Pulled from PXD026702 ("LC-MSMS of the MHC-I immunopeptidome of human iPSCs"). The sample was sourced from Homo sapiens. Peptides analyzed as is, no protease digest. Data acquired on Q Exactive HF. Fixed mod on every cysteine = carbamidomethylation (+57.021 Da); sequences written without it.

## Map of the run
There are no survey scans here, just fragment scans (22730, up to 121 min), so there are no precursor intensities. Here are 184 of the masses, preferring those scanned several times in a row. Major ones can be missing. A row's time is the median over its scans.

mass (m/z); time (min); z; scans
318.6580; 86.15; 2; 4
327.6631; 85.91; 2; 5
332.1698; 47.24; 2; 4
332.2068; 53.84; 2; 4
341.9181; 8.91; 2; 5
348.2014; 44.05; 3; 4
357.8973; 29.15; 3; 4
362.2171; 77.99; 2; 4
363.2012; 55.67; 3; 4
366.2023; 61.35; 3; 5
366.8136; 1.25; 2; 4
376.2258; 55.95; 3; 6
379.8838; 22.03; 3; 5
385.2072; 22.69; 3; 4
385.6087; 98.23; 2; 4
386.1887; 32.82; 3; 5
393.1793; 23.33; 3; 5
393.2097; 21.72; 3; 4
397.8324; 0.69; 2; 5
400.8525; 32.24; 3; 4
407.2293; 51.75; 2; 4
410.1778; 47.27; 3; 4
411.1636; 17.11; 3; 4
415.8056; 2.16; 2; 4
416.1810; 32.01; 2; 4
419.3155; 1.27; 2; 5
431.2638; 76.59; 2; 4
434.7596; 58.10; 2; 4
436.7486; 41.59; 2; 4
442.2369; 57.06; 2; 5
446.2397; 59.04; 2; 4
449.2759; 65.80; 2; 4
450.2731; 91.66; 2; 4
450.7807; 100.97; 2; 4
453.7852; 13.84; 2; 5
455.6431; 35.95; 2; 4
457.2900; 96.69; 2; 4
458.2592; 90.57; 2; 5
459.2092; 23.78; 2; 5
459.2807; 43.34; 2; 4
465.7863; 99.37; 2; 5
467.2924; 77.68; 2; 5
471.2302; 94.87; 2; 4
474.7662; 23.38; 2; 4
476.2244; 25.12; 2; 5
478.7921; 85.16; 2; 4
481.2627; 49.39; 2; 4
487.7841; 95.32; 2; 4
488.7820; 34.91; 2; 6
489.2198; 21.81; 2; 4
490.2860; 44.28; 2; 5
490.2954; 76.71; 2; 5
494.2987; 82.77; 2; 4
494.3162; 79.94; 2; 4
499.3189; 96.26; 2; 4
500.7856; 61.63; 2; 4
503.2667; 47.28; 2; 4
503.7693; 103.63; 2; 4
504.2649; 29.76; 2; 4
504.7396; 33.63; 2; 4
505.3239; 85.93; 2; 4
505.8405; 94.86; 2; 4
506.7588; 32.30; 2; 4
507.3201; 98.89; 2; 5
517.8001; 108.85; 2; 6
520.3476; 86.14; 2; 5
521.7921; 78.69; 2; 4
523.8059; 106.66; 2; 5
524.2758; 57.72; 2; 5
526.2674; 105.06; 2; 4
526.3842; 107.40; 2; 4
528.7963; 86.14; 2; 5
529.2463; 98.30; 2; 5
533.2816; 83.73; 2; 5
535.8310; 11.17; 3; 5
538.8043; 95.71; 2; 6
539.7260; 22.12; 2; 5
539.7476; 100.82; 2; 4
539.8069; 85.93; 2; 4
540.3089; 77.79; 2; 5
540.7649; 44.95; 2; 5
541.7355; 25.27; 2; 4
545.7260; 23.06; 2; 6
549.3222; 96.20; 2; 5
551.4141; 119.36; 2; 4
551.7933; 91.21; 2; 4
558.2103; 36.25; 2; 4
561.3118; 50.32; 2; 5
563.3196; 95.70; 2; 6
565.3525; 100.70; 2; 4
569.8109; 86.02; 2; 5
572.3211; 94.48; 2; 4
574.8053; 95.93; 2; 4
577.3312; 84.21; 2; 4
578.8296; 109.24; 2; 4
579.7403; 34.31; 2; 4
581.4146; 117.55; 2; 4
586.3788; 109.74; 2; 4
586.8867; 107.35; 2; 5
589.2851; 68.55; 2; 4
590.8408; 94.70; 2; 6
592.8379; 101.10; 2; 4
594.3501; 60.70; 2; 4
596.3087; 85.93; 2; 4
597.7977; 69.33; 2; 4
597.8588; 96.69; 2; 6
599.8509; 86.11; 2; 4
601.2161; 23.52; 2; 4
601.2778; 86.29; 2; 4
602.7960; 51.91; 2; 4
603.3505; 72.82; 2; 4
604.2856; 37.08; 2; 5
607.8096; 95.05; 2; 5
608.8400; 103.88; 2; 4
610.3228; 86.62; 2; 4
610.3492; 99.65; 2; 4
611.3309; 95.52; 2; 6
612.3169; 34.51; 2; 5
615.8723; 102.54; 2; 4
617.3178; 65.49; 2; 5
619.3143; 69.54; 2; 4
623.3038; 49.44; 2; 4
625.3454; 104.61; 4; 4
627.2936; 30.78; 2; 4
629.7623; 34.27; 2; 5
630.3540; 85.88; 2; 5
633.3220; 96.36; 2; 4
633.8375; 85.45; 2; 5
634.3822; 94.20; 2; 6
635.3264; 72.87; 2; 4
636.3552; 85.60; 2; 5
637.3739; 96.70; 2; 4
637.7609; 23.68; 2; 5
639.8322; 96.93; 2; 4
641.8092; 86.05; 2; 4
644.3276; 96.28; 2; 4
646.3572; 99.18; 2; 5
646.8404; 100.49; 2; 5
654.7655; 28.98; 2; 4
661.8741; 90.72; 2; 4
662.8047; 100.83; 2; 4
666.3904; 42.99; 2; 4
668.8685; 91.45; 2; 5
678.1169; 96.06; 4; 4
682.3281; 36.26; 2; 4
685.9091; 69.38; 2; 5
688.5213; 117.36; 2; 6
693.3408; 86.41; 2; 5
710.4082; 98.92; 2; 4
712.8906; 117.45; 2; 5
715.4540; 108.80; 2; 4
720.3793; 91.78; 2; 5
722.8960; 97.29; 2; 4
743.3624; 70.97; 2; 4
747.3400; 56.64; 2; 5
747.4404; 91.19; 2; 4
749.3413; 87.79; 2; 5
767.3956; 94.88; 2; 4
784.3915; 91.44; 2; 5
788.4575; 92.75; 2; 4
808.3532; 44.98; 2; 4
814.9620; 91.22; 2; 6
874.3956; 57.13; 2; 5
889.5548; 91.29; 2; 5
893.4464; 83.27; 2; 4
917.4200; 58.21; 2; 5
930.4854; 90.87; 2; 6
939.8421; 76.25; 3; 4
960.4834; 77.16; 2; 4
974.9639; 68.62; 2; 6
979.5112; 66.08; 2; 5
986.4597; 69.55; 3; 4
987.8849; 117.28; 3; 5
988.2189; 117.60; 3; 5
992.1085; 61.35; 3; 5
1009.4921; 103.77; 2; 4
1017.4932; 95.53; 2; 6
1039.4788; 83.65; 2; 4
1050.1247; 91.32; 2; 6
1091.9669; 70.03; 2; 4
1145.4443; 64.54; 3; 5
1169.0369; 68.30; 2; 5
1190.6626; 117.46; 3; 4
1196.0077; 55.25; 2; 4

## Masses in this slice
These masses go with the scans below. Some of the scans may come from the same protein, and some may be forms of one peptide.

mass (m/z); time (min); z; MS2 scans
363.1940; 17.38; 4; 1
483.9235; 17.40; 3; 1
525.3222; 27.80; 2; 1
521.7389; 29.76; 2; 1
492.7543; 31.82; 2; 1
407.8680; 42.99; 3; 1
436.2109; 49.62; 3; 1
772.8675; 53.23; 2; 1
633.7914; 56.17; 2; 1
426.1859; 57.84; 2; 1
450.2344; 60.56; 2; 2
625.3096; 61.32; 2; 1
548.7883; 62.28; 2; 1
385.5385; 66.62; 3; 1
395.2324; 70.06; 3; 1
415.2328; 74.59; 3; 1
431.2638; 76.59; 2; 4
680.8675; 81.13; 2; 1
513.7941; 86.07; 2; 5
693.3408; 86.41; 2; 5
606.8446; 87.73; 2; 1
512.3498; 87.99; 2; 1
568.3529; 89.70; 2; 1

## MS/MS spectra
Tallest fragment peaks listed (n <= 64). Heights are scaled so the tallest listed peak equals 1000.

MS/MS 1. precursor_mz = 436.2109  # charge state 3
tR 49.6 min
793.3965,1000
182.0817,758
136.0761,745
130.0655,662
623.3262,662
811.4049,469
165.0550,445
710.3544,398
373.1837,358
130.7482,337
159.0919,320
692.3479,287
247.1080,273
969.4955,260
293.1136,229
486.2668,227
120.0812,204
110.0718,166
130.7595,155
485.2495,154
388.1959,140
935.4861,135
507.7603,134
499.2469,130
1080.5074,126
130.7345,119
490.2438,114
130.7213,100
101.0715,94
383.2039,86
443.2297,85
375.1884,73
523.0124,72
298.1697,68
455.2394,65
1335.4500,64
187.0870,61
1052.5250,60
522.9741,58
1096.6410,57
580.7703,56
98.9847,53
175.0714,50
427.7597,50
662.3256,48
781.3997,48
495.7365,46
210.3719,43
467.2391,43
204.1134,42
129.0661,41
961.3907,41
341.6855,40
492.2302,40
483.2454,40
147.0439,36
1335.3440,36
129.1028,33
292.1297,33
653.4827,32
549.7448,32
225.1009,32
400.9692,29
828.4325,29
Peptide: RTDLHSTWQY
Confidence in the match: 0.99
Other contenders: n/a
What each peak is: y1 +Y at 182.08, b3 +RTD at 373.18, b4 +L at 486.27, b5 +H at 623.33, b6 +S at 710.35, b7 +T at 811.40, b8++ +W at 499.25, y2-H2O at 292.13, y2-NH3 at 293.11, b6-H2O at 692.35, b7-H2O at 793.40, b8-H2O++ at 490.24, imm Q at 101.07, imm H at 110.07, imm Y at 136.08, imm W at 159.09

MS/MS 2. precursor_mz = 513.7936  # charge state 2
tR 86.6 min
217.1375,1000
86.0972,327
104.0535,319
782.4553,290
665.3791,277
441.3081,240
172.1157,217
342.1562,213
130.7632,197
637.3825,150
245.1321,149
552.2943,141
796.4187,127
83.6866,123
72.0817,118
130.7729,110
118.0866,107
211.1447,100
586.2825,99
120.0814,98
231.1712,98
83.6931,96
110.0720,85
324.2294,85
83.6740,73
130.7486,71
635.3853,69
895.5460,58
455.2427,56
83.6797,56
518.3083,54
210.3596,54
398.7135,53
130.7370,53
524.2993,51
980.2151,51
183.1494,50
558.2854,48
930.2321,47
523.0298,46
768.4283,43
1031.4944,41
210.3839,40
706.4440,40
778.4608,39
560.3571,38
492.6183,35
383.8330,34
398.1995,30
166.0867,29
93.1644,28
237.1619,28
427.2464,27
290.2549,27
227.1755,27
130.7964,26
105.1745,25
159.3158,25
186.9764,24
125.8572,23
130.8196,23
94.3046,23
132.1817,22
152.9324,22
Peptide: MLFGHPLLV
Confidence in the match: 0.99
Other contenders: n/a
What each peak is: y1 +V at 118.09, y2 +L at 231.17, y4 +PL at 441.31, y6 +GH at 635.39, y7 +F at 782.46, y8 +L at 895.55, b2 +ML at 245.13, b5 +FGH at 586.28, b7 +PL at 796.42, b7++ at 398.71, a2 at 217.14, a5 at 558.29, a7 at 768.43, internal PL-CO at 183.15, internal PL at 211.14, internal LL at 227.18, internal PLL at 324.23, internal FGH at 342.16, internal LFGH at 455.24, imm V at 72.08, imm L/I at 86.10, imm M at 104.05, imm H at 110.07, imm F at 120.08

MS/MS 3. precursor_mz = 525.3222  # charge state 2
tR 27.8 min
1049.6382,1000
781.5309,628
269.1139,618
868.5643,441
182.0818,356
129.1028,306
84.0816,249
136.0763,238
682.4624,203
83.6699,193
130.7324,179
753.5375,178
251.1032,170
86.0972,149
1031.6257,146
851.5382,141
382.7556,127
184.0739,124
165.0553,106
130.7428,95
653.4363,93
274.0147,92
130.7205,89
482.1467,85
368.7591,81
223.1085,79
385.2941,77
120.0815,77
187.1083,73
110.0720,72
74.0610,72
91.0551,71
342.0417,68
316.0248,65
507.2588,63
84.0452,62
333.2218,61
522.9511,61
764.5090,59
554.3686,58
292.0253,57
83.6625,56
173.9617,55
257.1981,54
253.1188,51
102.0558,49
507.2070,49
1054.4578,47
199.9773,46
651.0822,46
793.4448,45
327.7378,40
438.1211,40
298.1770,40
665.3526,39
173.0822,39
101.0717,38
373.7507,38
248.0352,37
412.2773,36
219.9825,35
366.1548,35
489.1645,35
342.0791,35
Peptide: KKKPTVVSY
Confidence in the match: 0.99
Other contenders: n/a
What each peak is: y1 +Y at 182.08, y2 +S at 269.11, y6 at 665.35, y7 +K at 793.44, b2 +KK at 257.20, b3 +K at 385.29, b6 +PTV at 682.46, b7 +V at 781.53, b8 +S at 868.56, y2-H2O at 251.10, b6-NH3++ at 333.22, b7-NH3 at 764.51, b7-NH3++ at 382.76, b8-NH3 at 851.54, a7 at 753.54, parent at 1049.64, internal PTV at 298.18, imm T at 74.06, imm K-NH3 at 84.08, imm Y at 136.08

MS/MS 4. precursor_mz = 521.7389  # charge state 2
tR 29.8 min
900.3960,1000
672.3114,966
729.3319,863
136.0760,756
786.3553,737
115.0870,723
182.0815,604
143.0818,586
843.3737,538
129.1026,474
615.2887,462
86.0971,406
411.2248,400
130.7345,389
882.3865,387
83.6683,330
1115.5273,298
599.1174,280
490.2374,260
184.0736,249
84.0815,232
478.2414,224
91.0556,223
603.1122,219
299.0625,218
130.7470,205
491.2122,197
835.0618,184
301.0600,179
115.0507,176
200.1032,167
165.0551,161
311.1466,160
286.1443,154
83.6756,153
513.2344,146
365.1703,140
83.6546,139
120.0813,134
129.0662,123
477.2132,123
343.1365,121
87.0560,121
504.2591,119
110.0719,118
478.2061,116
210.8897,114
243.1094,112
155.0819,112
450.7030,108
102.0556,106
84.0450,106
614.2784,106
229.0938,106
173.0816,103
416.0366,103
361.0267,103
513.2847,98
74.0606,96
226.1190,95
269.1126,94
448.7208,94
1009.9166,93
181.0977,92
Peptide: AAGGGGGGGRYY
Confidence in the match: 0.99
Other contenders: n/a
What each peak is: y1 +Y at 182.08, y5 at 615.29, y6 +G at 672.31, y7 +G at 729.33, y7++ at 365.17, y8 +G at 786.36, y9 +G at 843.37, y10 +G at 900.40, y10++ at 450.70, b2 +AA at 143.08, b3 +G at 200.10, a2 at 115.09, internal GG-CO at 87.06, internal GG at 115.05, internal AG at 129.07, internal GGGG at 229.09, internal AGGG at 243.11, imm Y at 136.08

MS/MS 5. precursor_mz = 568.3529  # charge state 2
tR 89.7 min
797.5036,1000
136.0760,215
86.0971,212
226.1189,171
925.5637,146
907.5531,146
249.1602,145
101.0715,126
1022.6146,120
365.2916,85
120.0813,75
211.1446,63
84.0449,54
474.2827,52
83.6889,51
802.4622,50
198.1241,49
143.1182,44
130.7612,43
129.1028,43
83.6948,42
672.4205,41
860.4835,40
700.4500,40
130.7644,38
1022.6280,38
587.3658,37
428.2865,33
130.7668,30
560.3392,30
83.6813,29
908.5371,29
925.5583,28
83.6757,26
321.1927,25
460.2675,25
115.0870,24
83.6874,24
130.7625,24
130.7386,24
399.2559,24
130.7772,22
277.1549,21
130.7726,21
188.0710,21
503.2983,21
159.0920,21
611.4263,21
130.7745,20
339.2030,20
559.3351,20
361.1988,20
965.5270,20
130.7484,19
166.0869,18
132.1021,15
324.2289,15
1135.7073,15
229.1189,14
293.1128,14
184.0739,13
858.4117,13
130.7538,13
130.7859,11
Peptide: LPQPLILRW
Confidence in the match: 0.99
Other contenders: n/a
What each peak is: y2 +RW at 361.20, y3 +L at 474.28, y4 +I at 587.37, y5 +L at 700.45, y6 +P at 797.50, y6++ at 399.26, y7 +Q at 925.56, y8 +P at 1022.61, b2 +LP at 211.14, b3 +Q at 339.20, y7-NH3 at 908.54, y8-NH3++ at 503.30, b3-H2O at 321.19, parent at 1135.71, internal PQ-CO at 198.12, internal PQ at 226.12, internal PLI at 324.23, imm Q-NH3 at 84.04, imm L/I at 86.10, imm Q at 101.07, imm W at 159.09

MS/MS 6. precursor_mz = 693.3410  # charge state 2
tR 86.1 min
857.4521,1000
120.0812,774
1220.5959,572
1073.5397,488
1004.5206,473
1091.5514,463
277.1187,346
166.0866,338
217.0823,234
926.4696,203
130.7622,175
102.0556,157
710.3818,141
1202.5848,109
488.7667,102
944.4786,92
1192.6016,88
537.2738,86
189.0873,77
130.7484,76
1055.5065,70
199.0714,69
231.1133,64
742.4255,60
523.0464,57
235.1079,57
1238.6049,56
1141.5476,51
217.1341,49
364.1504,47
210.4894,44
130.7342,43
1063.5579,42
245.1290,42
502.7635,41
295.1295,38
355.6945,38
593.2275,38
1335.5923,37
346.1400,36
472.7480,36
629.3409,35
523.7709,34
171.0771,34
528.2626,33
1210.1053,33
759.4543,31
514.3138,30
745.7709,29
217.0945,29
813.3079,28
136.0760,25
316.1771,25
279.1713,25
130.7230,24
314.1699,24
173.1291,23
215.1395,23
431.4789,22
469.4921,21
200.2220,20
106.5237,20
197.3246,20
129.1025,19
Peptide: FPIRDLDFSEF
Confidence in the match: 0.99
Other contenders: n/a
What each peak is: y1 +F at 166.09, y2 +E at 295.13, y9 at 1141.55, y10 +P at 1238.60, b2 +FP at 245.13, b4 +IR at 514.31, b5 +D at 629.34, b6 +L at 742.43, b7 +D at 857.45, b8 +F at 1004.52, b8++ at 502.76, b9 +S at 1091.55, b10 +E at 1220.60, y2-H2O at 277.12, y3-H2O at 364.15, b9-H2O at 1073.54, b9-H2O++ at 537.27, b10-H2O at 1202.58, a2 at 217.13, a9 at 1063.56, a10 at 1192.60, internal SE-CO at 189.09, internal SE-H2O at 199.07, internal SE at 217.08, internal FS at 235.11, internal PIRDLD at 710.38, imm E at 102.06, imm F at 120.08

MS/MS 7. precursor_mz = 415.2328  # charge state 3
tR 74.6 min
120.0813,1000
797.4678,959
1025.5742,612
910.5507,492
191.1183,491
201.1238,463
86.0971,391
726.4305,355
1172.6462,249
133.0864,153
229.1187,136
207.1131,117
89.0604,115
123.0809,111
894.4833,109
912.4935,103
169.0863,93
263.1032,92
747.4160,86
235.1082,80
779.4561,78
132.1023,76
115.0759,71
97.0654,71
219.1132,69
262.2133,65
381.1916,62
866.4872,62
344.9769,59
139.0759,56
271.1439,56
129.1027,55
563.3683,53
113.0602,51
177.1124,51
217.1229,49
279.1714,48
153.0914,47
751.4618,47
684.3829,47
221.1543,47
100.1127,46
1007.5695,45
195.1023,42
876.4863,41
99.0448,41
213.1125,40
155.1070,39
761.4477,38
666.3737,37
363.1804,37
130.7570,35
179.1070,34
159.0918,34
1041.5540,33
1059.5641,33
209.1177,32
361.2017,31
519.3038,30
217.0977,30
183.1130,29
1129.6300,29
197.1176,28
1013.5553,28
Peptide: AFDLAYRKFL
Confidence in the match: 0.99
Other contenders: n/a
What each peak is: y1 +L at 132.10, y2 +F at 279.17, y4 +RK at 563.37, y5 +Y at 726.43, y6 +A at 797.47, y7 +L at 910.55, y8 +D at 1025.57, y9 +F at 1172.65, b2 +AF at 219.11, y8-H2O at 1007.57, a2 at 191.12, internal DL-CO at 201.12, internal AY-CO at 207.11, internal DL at 229.12, internal AY at 235.11, internal FD at 263.10, internal AYRK at 519.30, imm L/I at 86.10, imm F at 120.08

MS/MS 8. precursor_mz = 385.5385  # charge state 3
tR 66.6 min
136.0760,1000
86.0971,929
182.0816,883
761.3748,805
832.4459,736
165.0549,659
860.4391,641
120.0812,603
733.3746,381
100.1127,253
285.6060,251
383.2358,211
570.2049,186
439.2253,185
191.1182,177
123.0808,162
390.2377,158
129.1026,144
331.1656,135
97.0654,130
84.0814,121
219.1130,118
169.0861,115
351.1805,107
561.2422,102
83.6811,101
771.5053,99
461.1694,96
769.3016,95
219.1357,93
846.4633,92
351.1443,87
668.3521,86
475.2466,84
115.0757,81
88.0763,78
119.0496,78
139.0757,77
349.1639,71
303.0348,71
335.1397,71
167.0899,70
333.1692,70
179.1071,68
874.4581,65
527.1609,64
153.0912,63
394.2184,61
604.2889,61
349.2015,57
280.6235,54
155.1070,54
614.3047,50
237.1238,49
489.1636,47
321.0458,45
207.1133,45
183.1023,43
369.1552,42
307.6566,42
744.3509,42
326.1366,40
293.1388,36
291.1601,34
Peptide: KQHYGFVLY
Confidence in the match: 0.99
Other contenders: n/a
What each peak is: y1 +Y at 182.08, b3 +KQH at 394.22, b5 +YG at 614.30, b5++ at 307.66, b6 +F at 761.37, b7 +V at 860.44, b6-NH3 at 744.35, a6 at 733.37, a7 at 832.45, imm K-NH3 at 84.08, imm L/I at 86.10, imm F at 120.08, imm Y at 136.08

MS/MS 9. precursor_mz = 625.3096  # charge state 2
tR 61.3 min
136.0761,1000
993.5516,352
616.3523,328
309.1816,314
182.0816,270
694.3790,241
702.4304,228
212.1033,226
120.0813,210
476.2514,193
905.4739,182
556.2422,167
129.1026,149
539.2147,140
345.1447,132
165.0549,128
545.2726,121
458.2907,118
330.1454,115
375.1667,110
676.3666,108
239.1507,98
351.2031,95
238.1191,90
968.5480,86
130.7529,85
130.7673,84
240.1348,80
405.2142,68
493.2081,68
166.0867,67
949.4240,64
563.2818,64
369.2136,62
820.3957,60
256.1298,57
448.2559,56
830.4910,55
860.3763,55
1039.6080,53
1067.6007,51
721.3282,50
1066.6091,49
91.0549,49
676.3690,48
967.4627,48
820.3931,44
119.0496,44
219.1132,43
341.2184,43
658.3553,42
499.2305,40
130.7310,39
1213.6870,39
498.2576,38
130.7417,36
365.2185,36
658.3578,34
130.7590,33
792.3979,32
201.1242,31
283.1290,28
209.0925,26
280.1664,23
Peptide: EPVPASIPNYY
Confidence in the match: 0.90
Other contenders: n/a
What each peak is: y1 +Y at 182.08, y2 +Y at 345.14, y4 +PN at 556.24, b7 at 694.38, b9 +PN at 905.47, y4-NH3 at 539.21, b2-H2O at 209.09, b4-H2O at 405.21, b5-H2O at 476.25, b6-H2O at 563.28, b7-H2O at 676.37, internal PAS-H2O at 238.12, internal PAS at 256.13, internal PVPA at 365.22, internal PASI at 369.21, internal PNY at 375.17, imm Y at 136.08

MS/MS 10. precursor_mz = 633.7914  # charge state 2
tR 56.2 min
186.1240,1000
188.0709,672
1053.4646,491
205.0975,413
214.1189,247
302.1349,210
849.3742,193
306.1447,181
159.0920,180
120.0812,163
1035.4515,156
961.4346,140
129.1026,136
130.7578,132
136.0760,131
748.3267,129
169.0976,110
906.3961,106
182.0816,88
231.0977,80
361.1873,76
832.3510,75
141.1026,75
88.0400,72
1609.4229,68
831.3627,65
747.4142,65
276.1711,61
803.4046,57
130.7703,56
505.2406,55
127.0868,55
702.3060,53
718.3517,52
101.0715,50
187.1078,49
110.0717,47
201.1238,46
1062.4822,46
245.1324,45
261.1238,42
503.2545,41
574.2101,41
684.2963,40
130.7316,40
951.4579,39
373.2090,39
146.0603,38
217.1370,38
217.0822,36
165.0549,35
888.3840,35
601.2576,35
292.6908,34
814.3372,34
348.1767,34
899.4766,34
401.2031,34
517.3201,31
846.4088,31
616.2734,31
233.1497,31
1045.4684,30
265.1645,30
Peptide: NVFKNDQDTW
Confidence in the match: 0.99
Other contenders: n/a
What each peak is: y1 +W at 205.10, y2 +T at 306.14, y7 at 906.40, y8 +F at 1053.46, b2 +NV at 214.12, b3 +F at 361.19, b6 +KND at 718.35, b7 +Q at 846.41, b8 +D at 961.43, b9 +T at 1062.48, y7-H2O at 888.38, y8-H2O at 1035.45, b9-NH3 at 1045.47, a2 at 186.12, internal DT at 217.08, internal FK at 276.17, internal FKND at 505.24, imm D at 88.04, imm Q at 101.07, imm F at 120.08, imm W at 159.09

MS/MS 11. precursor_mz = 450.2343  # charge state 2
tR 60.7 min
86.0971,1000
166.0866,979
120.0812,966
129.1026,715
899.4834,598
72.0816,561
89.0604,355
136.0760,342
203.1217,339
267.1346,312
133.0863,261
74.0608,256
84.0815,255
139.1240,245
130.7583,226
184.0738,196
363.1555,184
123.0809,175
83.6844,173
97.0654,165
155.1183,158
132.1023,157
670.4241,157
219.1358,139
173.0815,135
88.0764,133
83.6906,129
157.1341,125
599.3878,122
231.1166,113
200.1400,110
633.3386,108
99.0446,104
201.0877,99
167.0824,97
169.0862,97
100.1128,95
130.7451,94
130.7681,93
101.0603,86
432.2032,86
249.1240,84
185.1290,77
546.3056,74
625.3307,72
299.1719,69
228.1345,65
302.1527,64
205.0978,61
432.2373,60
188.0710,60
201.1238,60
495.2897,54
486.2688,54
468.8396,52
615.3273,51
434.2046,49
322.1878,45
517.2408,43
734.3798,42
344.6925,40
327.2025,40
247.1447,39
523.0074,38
Peptide: AKAASGFTF
Confidence in the match: 0.99
Other contenders: n/a
What each peak is: y1 +F at 166.09, y2 +T at 267.13, b2 +AK at 200.14, b6 at 486.27, b7 +F at 633.34, b8 +T at 734.38, y2-H2O at 249.12, b7-H2O at 615.33, imm T at 74.06, imm K-NH3 at 84.08, imm F at 120.08

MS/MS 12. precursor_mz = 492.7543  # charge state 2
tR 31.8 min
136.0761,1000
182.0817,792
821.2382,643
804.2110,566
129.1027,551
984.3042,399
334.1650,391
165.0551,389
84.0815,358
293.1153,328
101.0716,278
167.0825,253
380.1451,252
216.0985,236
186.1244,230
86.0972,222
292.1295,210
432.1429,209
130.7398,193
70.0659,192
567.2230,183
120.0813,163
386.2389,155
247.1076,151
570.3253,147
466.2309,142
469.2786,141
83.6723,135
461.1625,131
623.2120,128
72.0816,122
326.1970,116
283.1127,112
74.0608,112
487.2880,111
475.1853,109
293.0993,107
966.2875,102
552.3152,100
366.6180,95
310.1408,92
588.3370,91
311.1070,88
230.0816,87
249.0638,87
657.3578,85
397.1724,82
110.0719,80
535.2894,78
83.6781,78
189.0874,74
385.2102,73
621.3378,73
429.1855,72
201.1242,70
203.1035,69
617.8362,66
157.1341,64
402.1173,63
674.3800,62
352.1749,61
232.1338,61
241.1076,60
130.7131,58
Peptide: GKSLTTSQY
Confidence in the match: 0.99
Other contenders: n/a
What each peak is: y1 +Y at 182.08, y2 +Q at 310.14, y3 +S at 397.17, b2 +GK at 186.12, b4 +SL at 386.24, b5 +T at 487.29, b6 +T at 588.34, y2-H2O at 292.13, y2-NH3 at 293.12, y3-NH3 at 380.15, b5-H2O at 469.28, b6-H2O at 570.33, b7-H2O at 657.36, imm T at 74.06, imm K-NH3 at 84.08, imm L/I at 86.10, imm Q at 101.07, imm Y at 136.08

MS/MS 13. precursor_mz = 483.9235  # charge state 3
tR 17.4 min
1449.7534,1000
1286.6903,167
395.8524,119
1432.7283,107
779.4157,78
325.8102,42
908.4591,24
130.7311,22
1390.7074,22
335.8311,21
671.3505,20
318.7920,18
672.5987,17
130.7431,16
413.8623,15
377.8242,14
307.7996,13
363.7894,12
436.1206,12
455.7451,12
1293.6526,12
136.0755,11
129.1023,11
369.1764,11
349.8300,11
Peptide: RKQEEERGRVY
Confidence in the match: 0.90
Other contenders: n/a
What each peak is: y6 at 779.42, y7 +E at 908.46, y10 +KQE at 1293.65, b5 at 671.35, parent at 1449.75, imm Y at 136.08

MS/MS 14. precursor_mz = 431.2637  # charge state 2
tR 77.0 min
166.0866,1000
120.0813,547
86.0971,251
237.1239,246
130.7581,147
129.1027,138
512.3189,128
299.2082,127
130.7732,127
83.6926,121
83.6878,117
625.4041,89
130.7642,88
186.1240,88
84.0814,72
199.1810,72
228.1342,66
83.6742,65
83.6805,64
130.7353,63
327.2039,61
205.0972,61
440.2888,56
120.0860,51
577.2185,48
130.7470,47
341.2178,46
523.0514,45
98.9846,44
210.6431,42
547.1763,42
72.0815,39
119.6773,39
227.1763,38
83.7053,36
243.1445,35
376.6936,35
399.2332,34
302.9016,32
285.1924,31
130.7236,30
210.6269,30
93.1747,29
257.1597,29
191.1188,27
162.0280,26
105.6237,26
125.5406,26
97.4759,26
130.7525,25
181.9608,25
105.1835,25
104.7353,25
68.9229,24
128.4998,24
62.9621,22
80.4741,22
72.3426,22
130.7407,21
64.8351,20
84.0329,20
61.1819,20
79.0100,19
Peptide: GKVGGLLAF
Confidence in the match: 0.99
Other contenders: n/a
What each peak is: y1 +F at 166.09, y2 +A at 237.12, b2 +GK at 186.12, b3 +V at 285.19, b5 +GG at 399.23, b6 +L at 512.32, b7 +L at 625.40, b5-H2O++ at 191.12, internal LL-CO at 199.18, internal LL at 227.18, internal GGL at 228.13, internal VGGL at 327.20, internal GGLL at 341.22, imm V at 72.08, imm K-NH3 at 84.08, imm L/I at 86.10, imm F at 120.08

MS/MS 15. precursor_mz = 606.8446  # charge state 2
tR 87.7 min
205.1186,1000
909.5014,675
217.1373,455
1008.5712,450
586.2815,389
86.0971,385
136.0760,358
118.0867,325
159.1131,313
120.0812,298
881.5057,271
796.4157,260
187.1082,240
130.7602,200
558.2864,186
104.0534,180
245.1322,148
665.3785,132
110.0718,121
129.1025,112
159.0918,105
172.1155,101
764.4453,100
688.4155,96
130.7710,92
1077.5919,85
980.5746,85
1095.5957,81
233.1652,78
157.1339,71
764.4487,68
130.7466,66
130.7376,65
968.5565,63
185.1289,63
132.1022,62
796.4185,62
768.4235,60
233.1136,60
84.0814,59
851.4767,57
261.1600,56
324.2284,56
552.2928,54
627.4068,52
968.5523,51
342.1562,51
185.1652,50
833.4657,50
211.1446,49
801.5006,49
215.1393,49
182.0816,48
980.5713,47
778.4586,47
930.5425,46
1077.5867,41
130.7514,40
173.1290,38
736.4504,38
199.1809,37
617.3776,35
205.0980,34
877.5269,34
Compared with scan 2, this peptide measures about 186.10 Da heavier. Shared peaks include that scan's b2, b5, b7 and y1. Shifted by that mass: that scan's y4 to 627.41 (y6 here), y7 to 968.56 (y9 here).
Peptide: MLFGHPLLVSV
Confidence in the match: 0.99
Other contenders: n/a
What each peak is: y1 +V at 118.09, y2 +S at 205.12, y6 at 627.41, y9 +FGH at 968.56, b2 +ML at 245.13, b5 +FGH at 586.28, b7 +PL at 796.42, b8 +L at 909.50, b9 +V at 1008.57, b10 +S at 1095.60, y2-H2O at 187.11, b10-H2O at 1077.59, a2 at 217.14, a5 at 558.29, a7 at 768.42, a8 at 881.51, a9 at 980.57, internal FG at 205.10, internal PL at 211.14, internal LF-CO at 233.17, internal LF at 261.16, internal PLL at 324.23, internal FGH at 342.16, imm L/I at 86.10, imm M at 104.05, imm H at 110.07, imm F at 120.08

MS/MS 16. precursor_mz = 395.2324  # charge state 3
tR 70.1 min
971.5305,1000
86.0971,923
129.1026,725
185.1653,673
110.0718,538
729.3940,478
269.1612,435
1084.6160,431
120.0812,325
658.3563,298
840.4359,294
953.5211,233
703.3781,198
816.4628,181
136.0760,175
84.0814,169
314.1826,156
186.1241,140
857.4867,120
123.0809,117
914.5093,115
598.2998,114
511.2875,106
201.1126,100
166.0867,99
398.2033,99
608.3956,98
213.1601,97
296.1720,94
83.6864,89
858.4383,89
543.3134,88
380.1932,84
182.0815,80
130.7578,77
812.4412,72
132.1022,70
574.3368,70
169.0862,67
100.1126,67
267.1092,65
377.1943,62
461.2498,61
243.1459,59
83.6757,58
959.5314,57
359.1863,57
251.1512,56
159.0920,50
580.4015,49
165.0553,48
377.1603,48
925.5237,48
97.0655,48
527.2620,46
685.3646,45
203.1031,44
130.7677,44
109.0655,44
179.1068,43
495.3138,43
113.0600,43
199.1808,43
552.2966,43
Peptide: VLGGKAFLEHL
Confidence in the match: 0.99
Other contenders: n/a
What each peak is: y1 +L at 132.10, y2 +H at 269.16, y3 +E at 398.20, y4 +L at 511.29, y5 +F at 658.36, y6 +A at 729.39, y7 +K at 857.49, y8 +G at 914.51, y9 +G at 971.53, y10 +L at 1084.62, b2 +VL at 213.16, y2-H2O at 251.15, y3-H2O at 380.19, y9-H2O at 953.52, a2 at 185.17, internal GK at 186.12, internal GGK at 243.15, internal EH at 267.11, internal GGKA at 314.18, internal FLEH at 527.26, imm K-NH3 at 84.08, imm L/I at 86.10, imm H at 110.07, imm F at 120.08

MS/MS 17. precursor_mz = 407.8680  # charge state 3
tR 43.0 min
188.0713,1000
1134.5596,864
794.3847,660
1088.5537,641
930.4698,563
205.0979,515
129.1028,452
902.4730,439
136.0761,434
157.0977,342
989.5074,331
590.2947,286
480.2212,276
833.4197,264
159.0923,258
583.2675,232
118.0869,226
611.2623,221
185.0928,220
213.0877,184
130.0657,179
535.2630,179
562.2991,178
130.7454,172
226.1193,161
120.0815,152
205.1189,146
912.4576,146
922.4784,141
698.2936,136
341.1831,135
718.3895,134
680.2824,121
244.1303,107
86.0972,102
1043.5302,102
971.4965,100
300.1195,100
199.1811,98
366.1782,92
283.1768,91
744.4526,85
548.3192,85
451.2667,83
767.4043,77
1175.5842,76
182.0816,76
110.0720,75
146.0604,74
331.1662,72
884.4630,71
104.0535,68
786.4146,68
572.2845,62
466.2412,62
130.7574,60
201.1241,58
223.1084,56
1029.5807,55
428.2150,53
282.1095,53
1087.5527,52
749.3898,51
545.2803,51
Peptide: SPDKPGKGSYW
Confidence in the match: 0.99
Other contenders: n/a
What each peak is: y1 +W at 205.10, y7 at 794.38, y8 +K at 922.48, y10 +PD at 1134.56, b2 +SP at 185.09, b3 +D at 300.12, b4 +K at 428.22, b8 at 767.40, b3-H2O at 282.11, b8-H2O at 749.39, a2 at 157.10, internal KPG at 283.18, internal PDK at 341.18, internal PGKGSY at 590.29, imm Y at 136.08, imm W at 159.09

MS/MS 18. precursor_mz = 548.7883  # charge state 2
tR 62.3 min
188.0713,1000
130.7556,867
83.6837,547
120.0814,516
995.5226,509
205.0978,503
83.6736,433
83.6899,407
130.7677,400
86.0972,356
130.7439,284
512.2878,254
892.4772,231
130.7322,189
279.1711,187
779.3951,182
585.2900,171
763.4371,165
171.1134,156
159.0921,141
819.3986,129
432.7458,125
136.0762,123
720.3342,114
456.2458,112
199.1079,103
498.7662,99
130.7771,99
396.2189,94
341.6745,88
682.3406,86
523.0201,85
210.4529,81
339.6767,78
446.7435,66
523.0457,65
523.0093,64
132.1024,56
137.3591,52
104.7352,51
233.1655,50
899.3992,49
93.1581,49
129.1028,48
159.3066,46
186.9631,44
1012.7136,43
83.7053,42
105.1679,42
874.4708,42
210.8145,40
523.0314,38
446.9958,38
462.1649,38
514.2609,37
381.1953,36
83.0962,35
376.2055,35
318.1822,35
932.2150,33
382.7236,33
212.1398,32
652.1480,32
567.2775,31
Peptide: TPEKEPPLW
Confidence in the match: 0.99
Other contenders: n/a
What each peak is: y1 +W at 205.10, y2 +L at 318.18, y4 +PP at 512.29, y8 at 995.52, b2 +TP at 199.11, b4 +EK at 456.25, b5 +E at 585.29, b6 +P at 682.34, b6++ at 341.67, b7 +P at 779.40, b8 +L at 892.48, b8++ at 446.74, b5-H2O at 567.28, b7-H2O++ at 381.20, b8-H2O at 874.47, a2 at 171.11, imm L/I at 86.10, imm W at 159.09

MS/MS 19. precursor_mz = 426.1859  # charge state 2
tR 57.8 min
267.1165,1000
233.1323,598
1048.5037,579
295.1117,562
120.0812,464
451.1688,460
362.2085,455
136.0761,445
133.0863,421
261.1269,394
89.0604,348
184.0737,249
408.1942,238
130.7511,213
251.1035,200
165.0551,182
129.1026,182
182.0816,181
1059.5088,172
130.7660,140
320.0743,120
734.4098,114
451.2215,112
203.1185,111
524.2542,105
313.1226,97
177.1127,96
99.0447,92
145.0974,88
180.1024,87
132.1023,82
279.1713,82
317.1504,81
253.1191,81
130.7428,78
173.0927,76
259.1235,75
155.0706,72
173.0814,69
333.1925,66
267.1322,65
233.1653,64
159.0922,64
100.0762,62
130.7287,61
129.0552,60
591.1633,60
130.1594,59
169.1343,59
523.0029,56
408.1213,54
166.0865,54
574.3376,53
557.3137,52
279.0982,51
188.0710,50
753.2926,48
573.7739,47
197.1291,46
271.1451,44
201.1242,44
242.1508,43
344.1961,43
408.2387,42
Peptide: unidentified

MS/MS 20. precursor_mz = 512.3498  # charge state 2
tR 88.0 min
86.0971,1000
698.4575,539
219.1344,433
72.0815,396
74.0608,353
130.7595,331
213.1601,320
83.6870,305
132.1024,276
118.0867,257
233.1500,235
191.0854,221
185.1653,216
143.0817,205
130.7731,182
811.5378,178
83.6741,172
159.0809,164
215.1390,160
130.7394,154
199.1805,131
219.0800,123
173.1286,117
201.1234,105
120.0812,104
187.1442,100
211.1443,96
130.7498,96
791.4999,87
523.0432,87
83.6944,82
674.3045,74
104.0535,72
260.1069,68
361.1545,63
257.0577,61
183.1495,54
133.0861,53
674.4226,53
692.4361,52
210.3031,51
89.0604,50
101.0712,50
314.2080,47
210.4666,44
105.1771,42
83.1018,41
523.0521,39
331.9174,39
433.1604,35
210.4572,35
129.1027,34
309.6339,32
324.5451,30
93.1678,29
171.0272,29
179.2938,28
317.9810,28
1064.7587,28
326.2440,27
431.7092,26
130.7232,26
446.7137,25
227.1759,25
Peptide: VLLPLRVTL
Confidence in the match: 0.55
Other contenders: something else (confidence 0.45)
What each peak is: y1 +L at 132.10, y2 +T at 233.15, y6 at 698.46, y7 +L at 811.54, b2 +VL at 213.16, b3 +L at 326.24, y2-H2O at 215.14, y3-H2O at 314.21, a2 at 185.17, imm V at 72.08, imm T at 74.06, imm L/I at 86.10

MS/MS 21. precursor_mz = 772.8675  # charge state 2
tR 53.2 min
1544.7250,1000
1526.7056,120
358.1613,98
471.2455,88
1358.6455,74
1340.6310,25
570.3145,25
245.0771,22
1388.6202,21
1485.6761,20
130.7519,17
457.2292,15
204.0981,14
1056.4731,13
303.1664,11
Peptide: RPWAEGTEEGARW
Confidence in the match: 0.90
Other contenders: n/a
What each peak is: y12 at 1388.62, b9 at 1056.47, b12 +GAR at 1340.63, y4-H2O at 471.25, parent at 1544.73

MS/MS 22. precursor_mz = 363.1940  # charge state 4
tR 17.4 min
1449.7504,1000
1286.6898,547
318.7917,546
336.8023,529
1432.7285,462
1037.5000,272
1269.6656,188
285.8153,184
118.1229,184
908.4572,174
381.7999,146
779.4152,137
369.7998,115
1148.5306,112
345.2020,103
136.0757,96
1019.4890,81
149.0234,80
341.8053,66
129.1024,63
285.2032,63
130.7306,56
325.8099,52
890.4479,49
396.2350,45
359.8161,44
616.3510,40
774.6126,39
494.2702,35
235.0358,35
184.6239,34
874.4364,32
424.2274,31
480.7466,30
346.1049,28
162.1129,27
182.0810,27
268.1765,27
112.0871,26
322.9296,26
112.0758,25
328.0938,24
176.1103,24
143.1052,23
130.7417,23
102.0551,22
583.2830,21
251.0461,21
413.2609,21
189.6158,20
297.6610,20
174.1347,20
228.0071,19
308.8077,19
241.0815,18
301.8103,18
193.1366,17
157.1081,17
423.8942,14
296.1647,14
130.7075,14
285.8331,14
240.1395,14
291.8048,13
Peptide: RKQEEERGRVY
Confidence in the match: 0.99
Other contenders: n/a
What each peak is: y1 +Y at 182.08, y4 +GRV at 494.27, y6 +ER at 779.42, y7 +E at 908.46, y8 +E at 1037.50, y9++ +Q at 583.28, b2 +RK at 285.20, b2++ at 143.11, b3 +Q at 413.26, y7-H2O at 890.45, y8-H2O at 1019.49, y9-NH3 at 1148.53, b2-NH3 at 268.18, b3-NH3 at 396.24, parent at 1449.75, imm E at 102.06, imm R-NH3 at 112.09, imm Y at 136.08

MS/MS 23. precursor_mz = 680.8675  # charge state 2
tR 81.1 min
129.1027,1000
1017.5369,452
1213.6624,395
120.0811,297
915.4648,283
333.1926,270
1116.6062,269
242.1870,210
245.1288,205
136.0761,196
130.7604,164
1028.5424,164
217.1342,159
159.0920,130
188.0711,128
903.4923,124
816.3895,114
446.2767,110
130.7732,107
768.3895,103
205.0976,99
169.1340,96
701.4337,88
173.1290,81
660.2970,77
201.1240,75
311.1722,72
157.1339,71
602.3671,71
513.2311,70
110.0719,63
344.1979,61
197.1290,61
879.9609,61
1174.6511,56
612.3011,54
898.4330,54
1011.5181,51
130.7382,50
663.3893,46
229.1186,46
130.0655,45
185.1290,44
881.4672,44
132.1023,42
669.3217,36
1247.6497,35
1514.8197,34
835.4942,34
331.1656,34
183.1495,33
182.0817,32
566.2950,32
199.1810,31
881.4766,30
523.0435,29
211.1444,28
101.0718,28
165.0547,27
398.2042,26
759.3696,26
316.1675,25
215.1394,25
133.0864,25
Peptide: FPVNSDVGVLKW
Confidence in the match: 0.99
Other contenders: n/a
What each peak is: y1 +W at 205.10, y2 +K at 333.19, y3 +L at 446.28, y5 +GV at 602.37, y6 +V at 701.43, y8 +SD at 903.49, y9 +N at 1017.54, y10 +V at 1116.61, y11 +P at 1213.66, b2 +FP at 245.13, b3 +V at 344.20, b6 +NSD at 660.30, b7 +V at 759.37, b8 +G at 816.39, b9 +V at 915.46, b10 +L at 1028.54, y2-NH3 at 316.17, b9-NH3 at 898.43, b10-NH3 at 1011.52, a2 at 217.13, internal PV-CO at 169.13, internal PV at 197.13, internal LK at 242.19, internal PVN at 311.17, internal PVNS at 398.20, internal PVNSD at 513.23, internal PVNSDV at 612.30, imm F at 120.08, imm W at 159.09

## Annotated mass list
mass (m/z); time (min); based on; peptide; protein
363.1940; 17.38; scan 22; RKQEEERGRVY; SPECC1L
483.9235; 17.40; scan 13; RKQEEERGRVY; SPECC1L
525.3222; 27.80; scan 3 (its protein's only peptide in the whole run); KKKPTVVSY; TET1 (rests on one peptide)
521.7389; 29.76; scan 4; AAGGGGGGGRYY; HNRNPL
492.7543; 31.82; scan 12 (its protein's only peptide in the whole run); GKSLTTSQY; FAM120A (rests on one peptide)
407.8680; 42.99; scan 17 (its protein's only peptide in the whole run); SPDKPGKGSYW; FOXA1 (or a close relative) (rests on one peptide)
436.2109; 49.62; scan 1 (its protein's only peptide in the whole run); RTDLHSTWQY; KCNQ2 (rests on one peptide)
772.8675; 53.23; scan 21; RPWAEGTEEGARW; OS9
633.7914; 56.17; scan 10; NVFKNDQDTW; HNRNPL
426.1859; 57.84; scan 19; unknown; -
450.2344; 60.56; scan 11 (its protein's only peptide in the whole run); AKAASGFTF; GRID2 (rests on one peptide)
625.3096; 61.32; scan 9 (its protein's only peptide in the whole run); EPVPASIPNYY; TRIM33 (rests on one peptide)
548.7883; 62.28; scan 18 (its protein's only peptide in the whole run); TPEKEPPLW; RGPD1 (or a close relative) (rests on one peptide)
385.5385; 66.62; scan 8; KQHYGFVLY; GLB1
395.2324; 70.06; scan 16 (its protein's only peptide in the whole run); VLGGKAFLEHL; CEP76 (rests on one peptide)
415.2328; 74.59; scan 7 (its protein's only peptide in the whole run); AFDLAYRKFL; GULP1 (rests on one peptide)
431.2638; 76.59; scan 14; GKVGGLLAF; POLD1
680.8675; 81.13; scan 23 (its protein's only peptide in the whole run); FPVNSDVGVLKW; ARCN1 (rests on one peptide)
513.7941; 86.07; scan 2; MLFGHPLLV; USP11
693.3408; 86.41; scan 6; FPIRDLDFSEF; USP11
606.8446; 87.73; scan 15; MLFGHPLLVSV; USP11
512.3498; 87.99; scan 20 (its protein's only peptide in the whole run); VLLPLRVTL (uncertain); GPAT3, if the peptide is right (rests on one peptide)
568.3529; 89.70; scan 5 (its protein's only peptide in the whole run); LPQPLILRW; HLA-F (rests on one peptide)

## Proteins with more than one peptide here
- Scans 2, 6 and 15: 3 peptides of Ubiquitin carboxyl-terminal hydrolase 11 (USP11, P51784). These scans cover residues 611-621 and 847-857 of its 963 residues.
- Scans 4 and 10: 2 peptides of Heterogeneous nuclear ribonucleoprotein L (HNRNPL, P14866). These scans cover residues 37-48 and 274-283 of its 589 residues.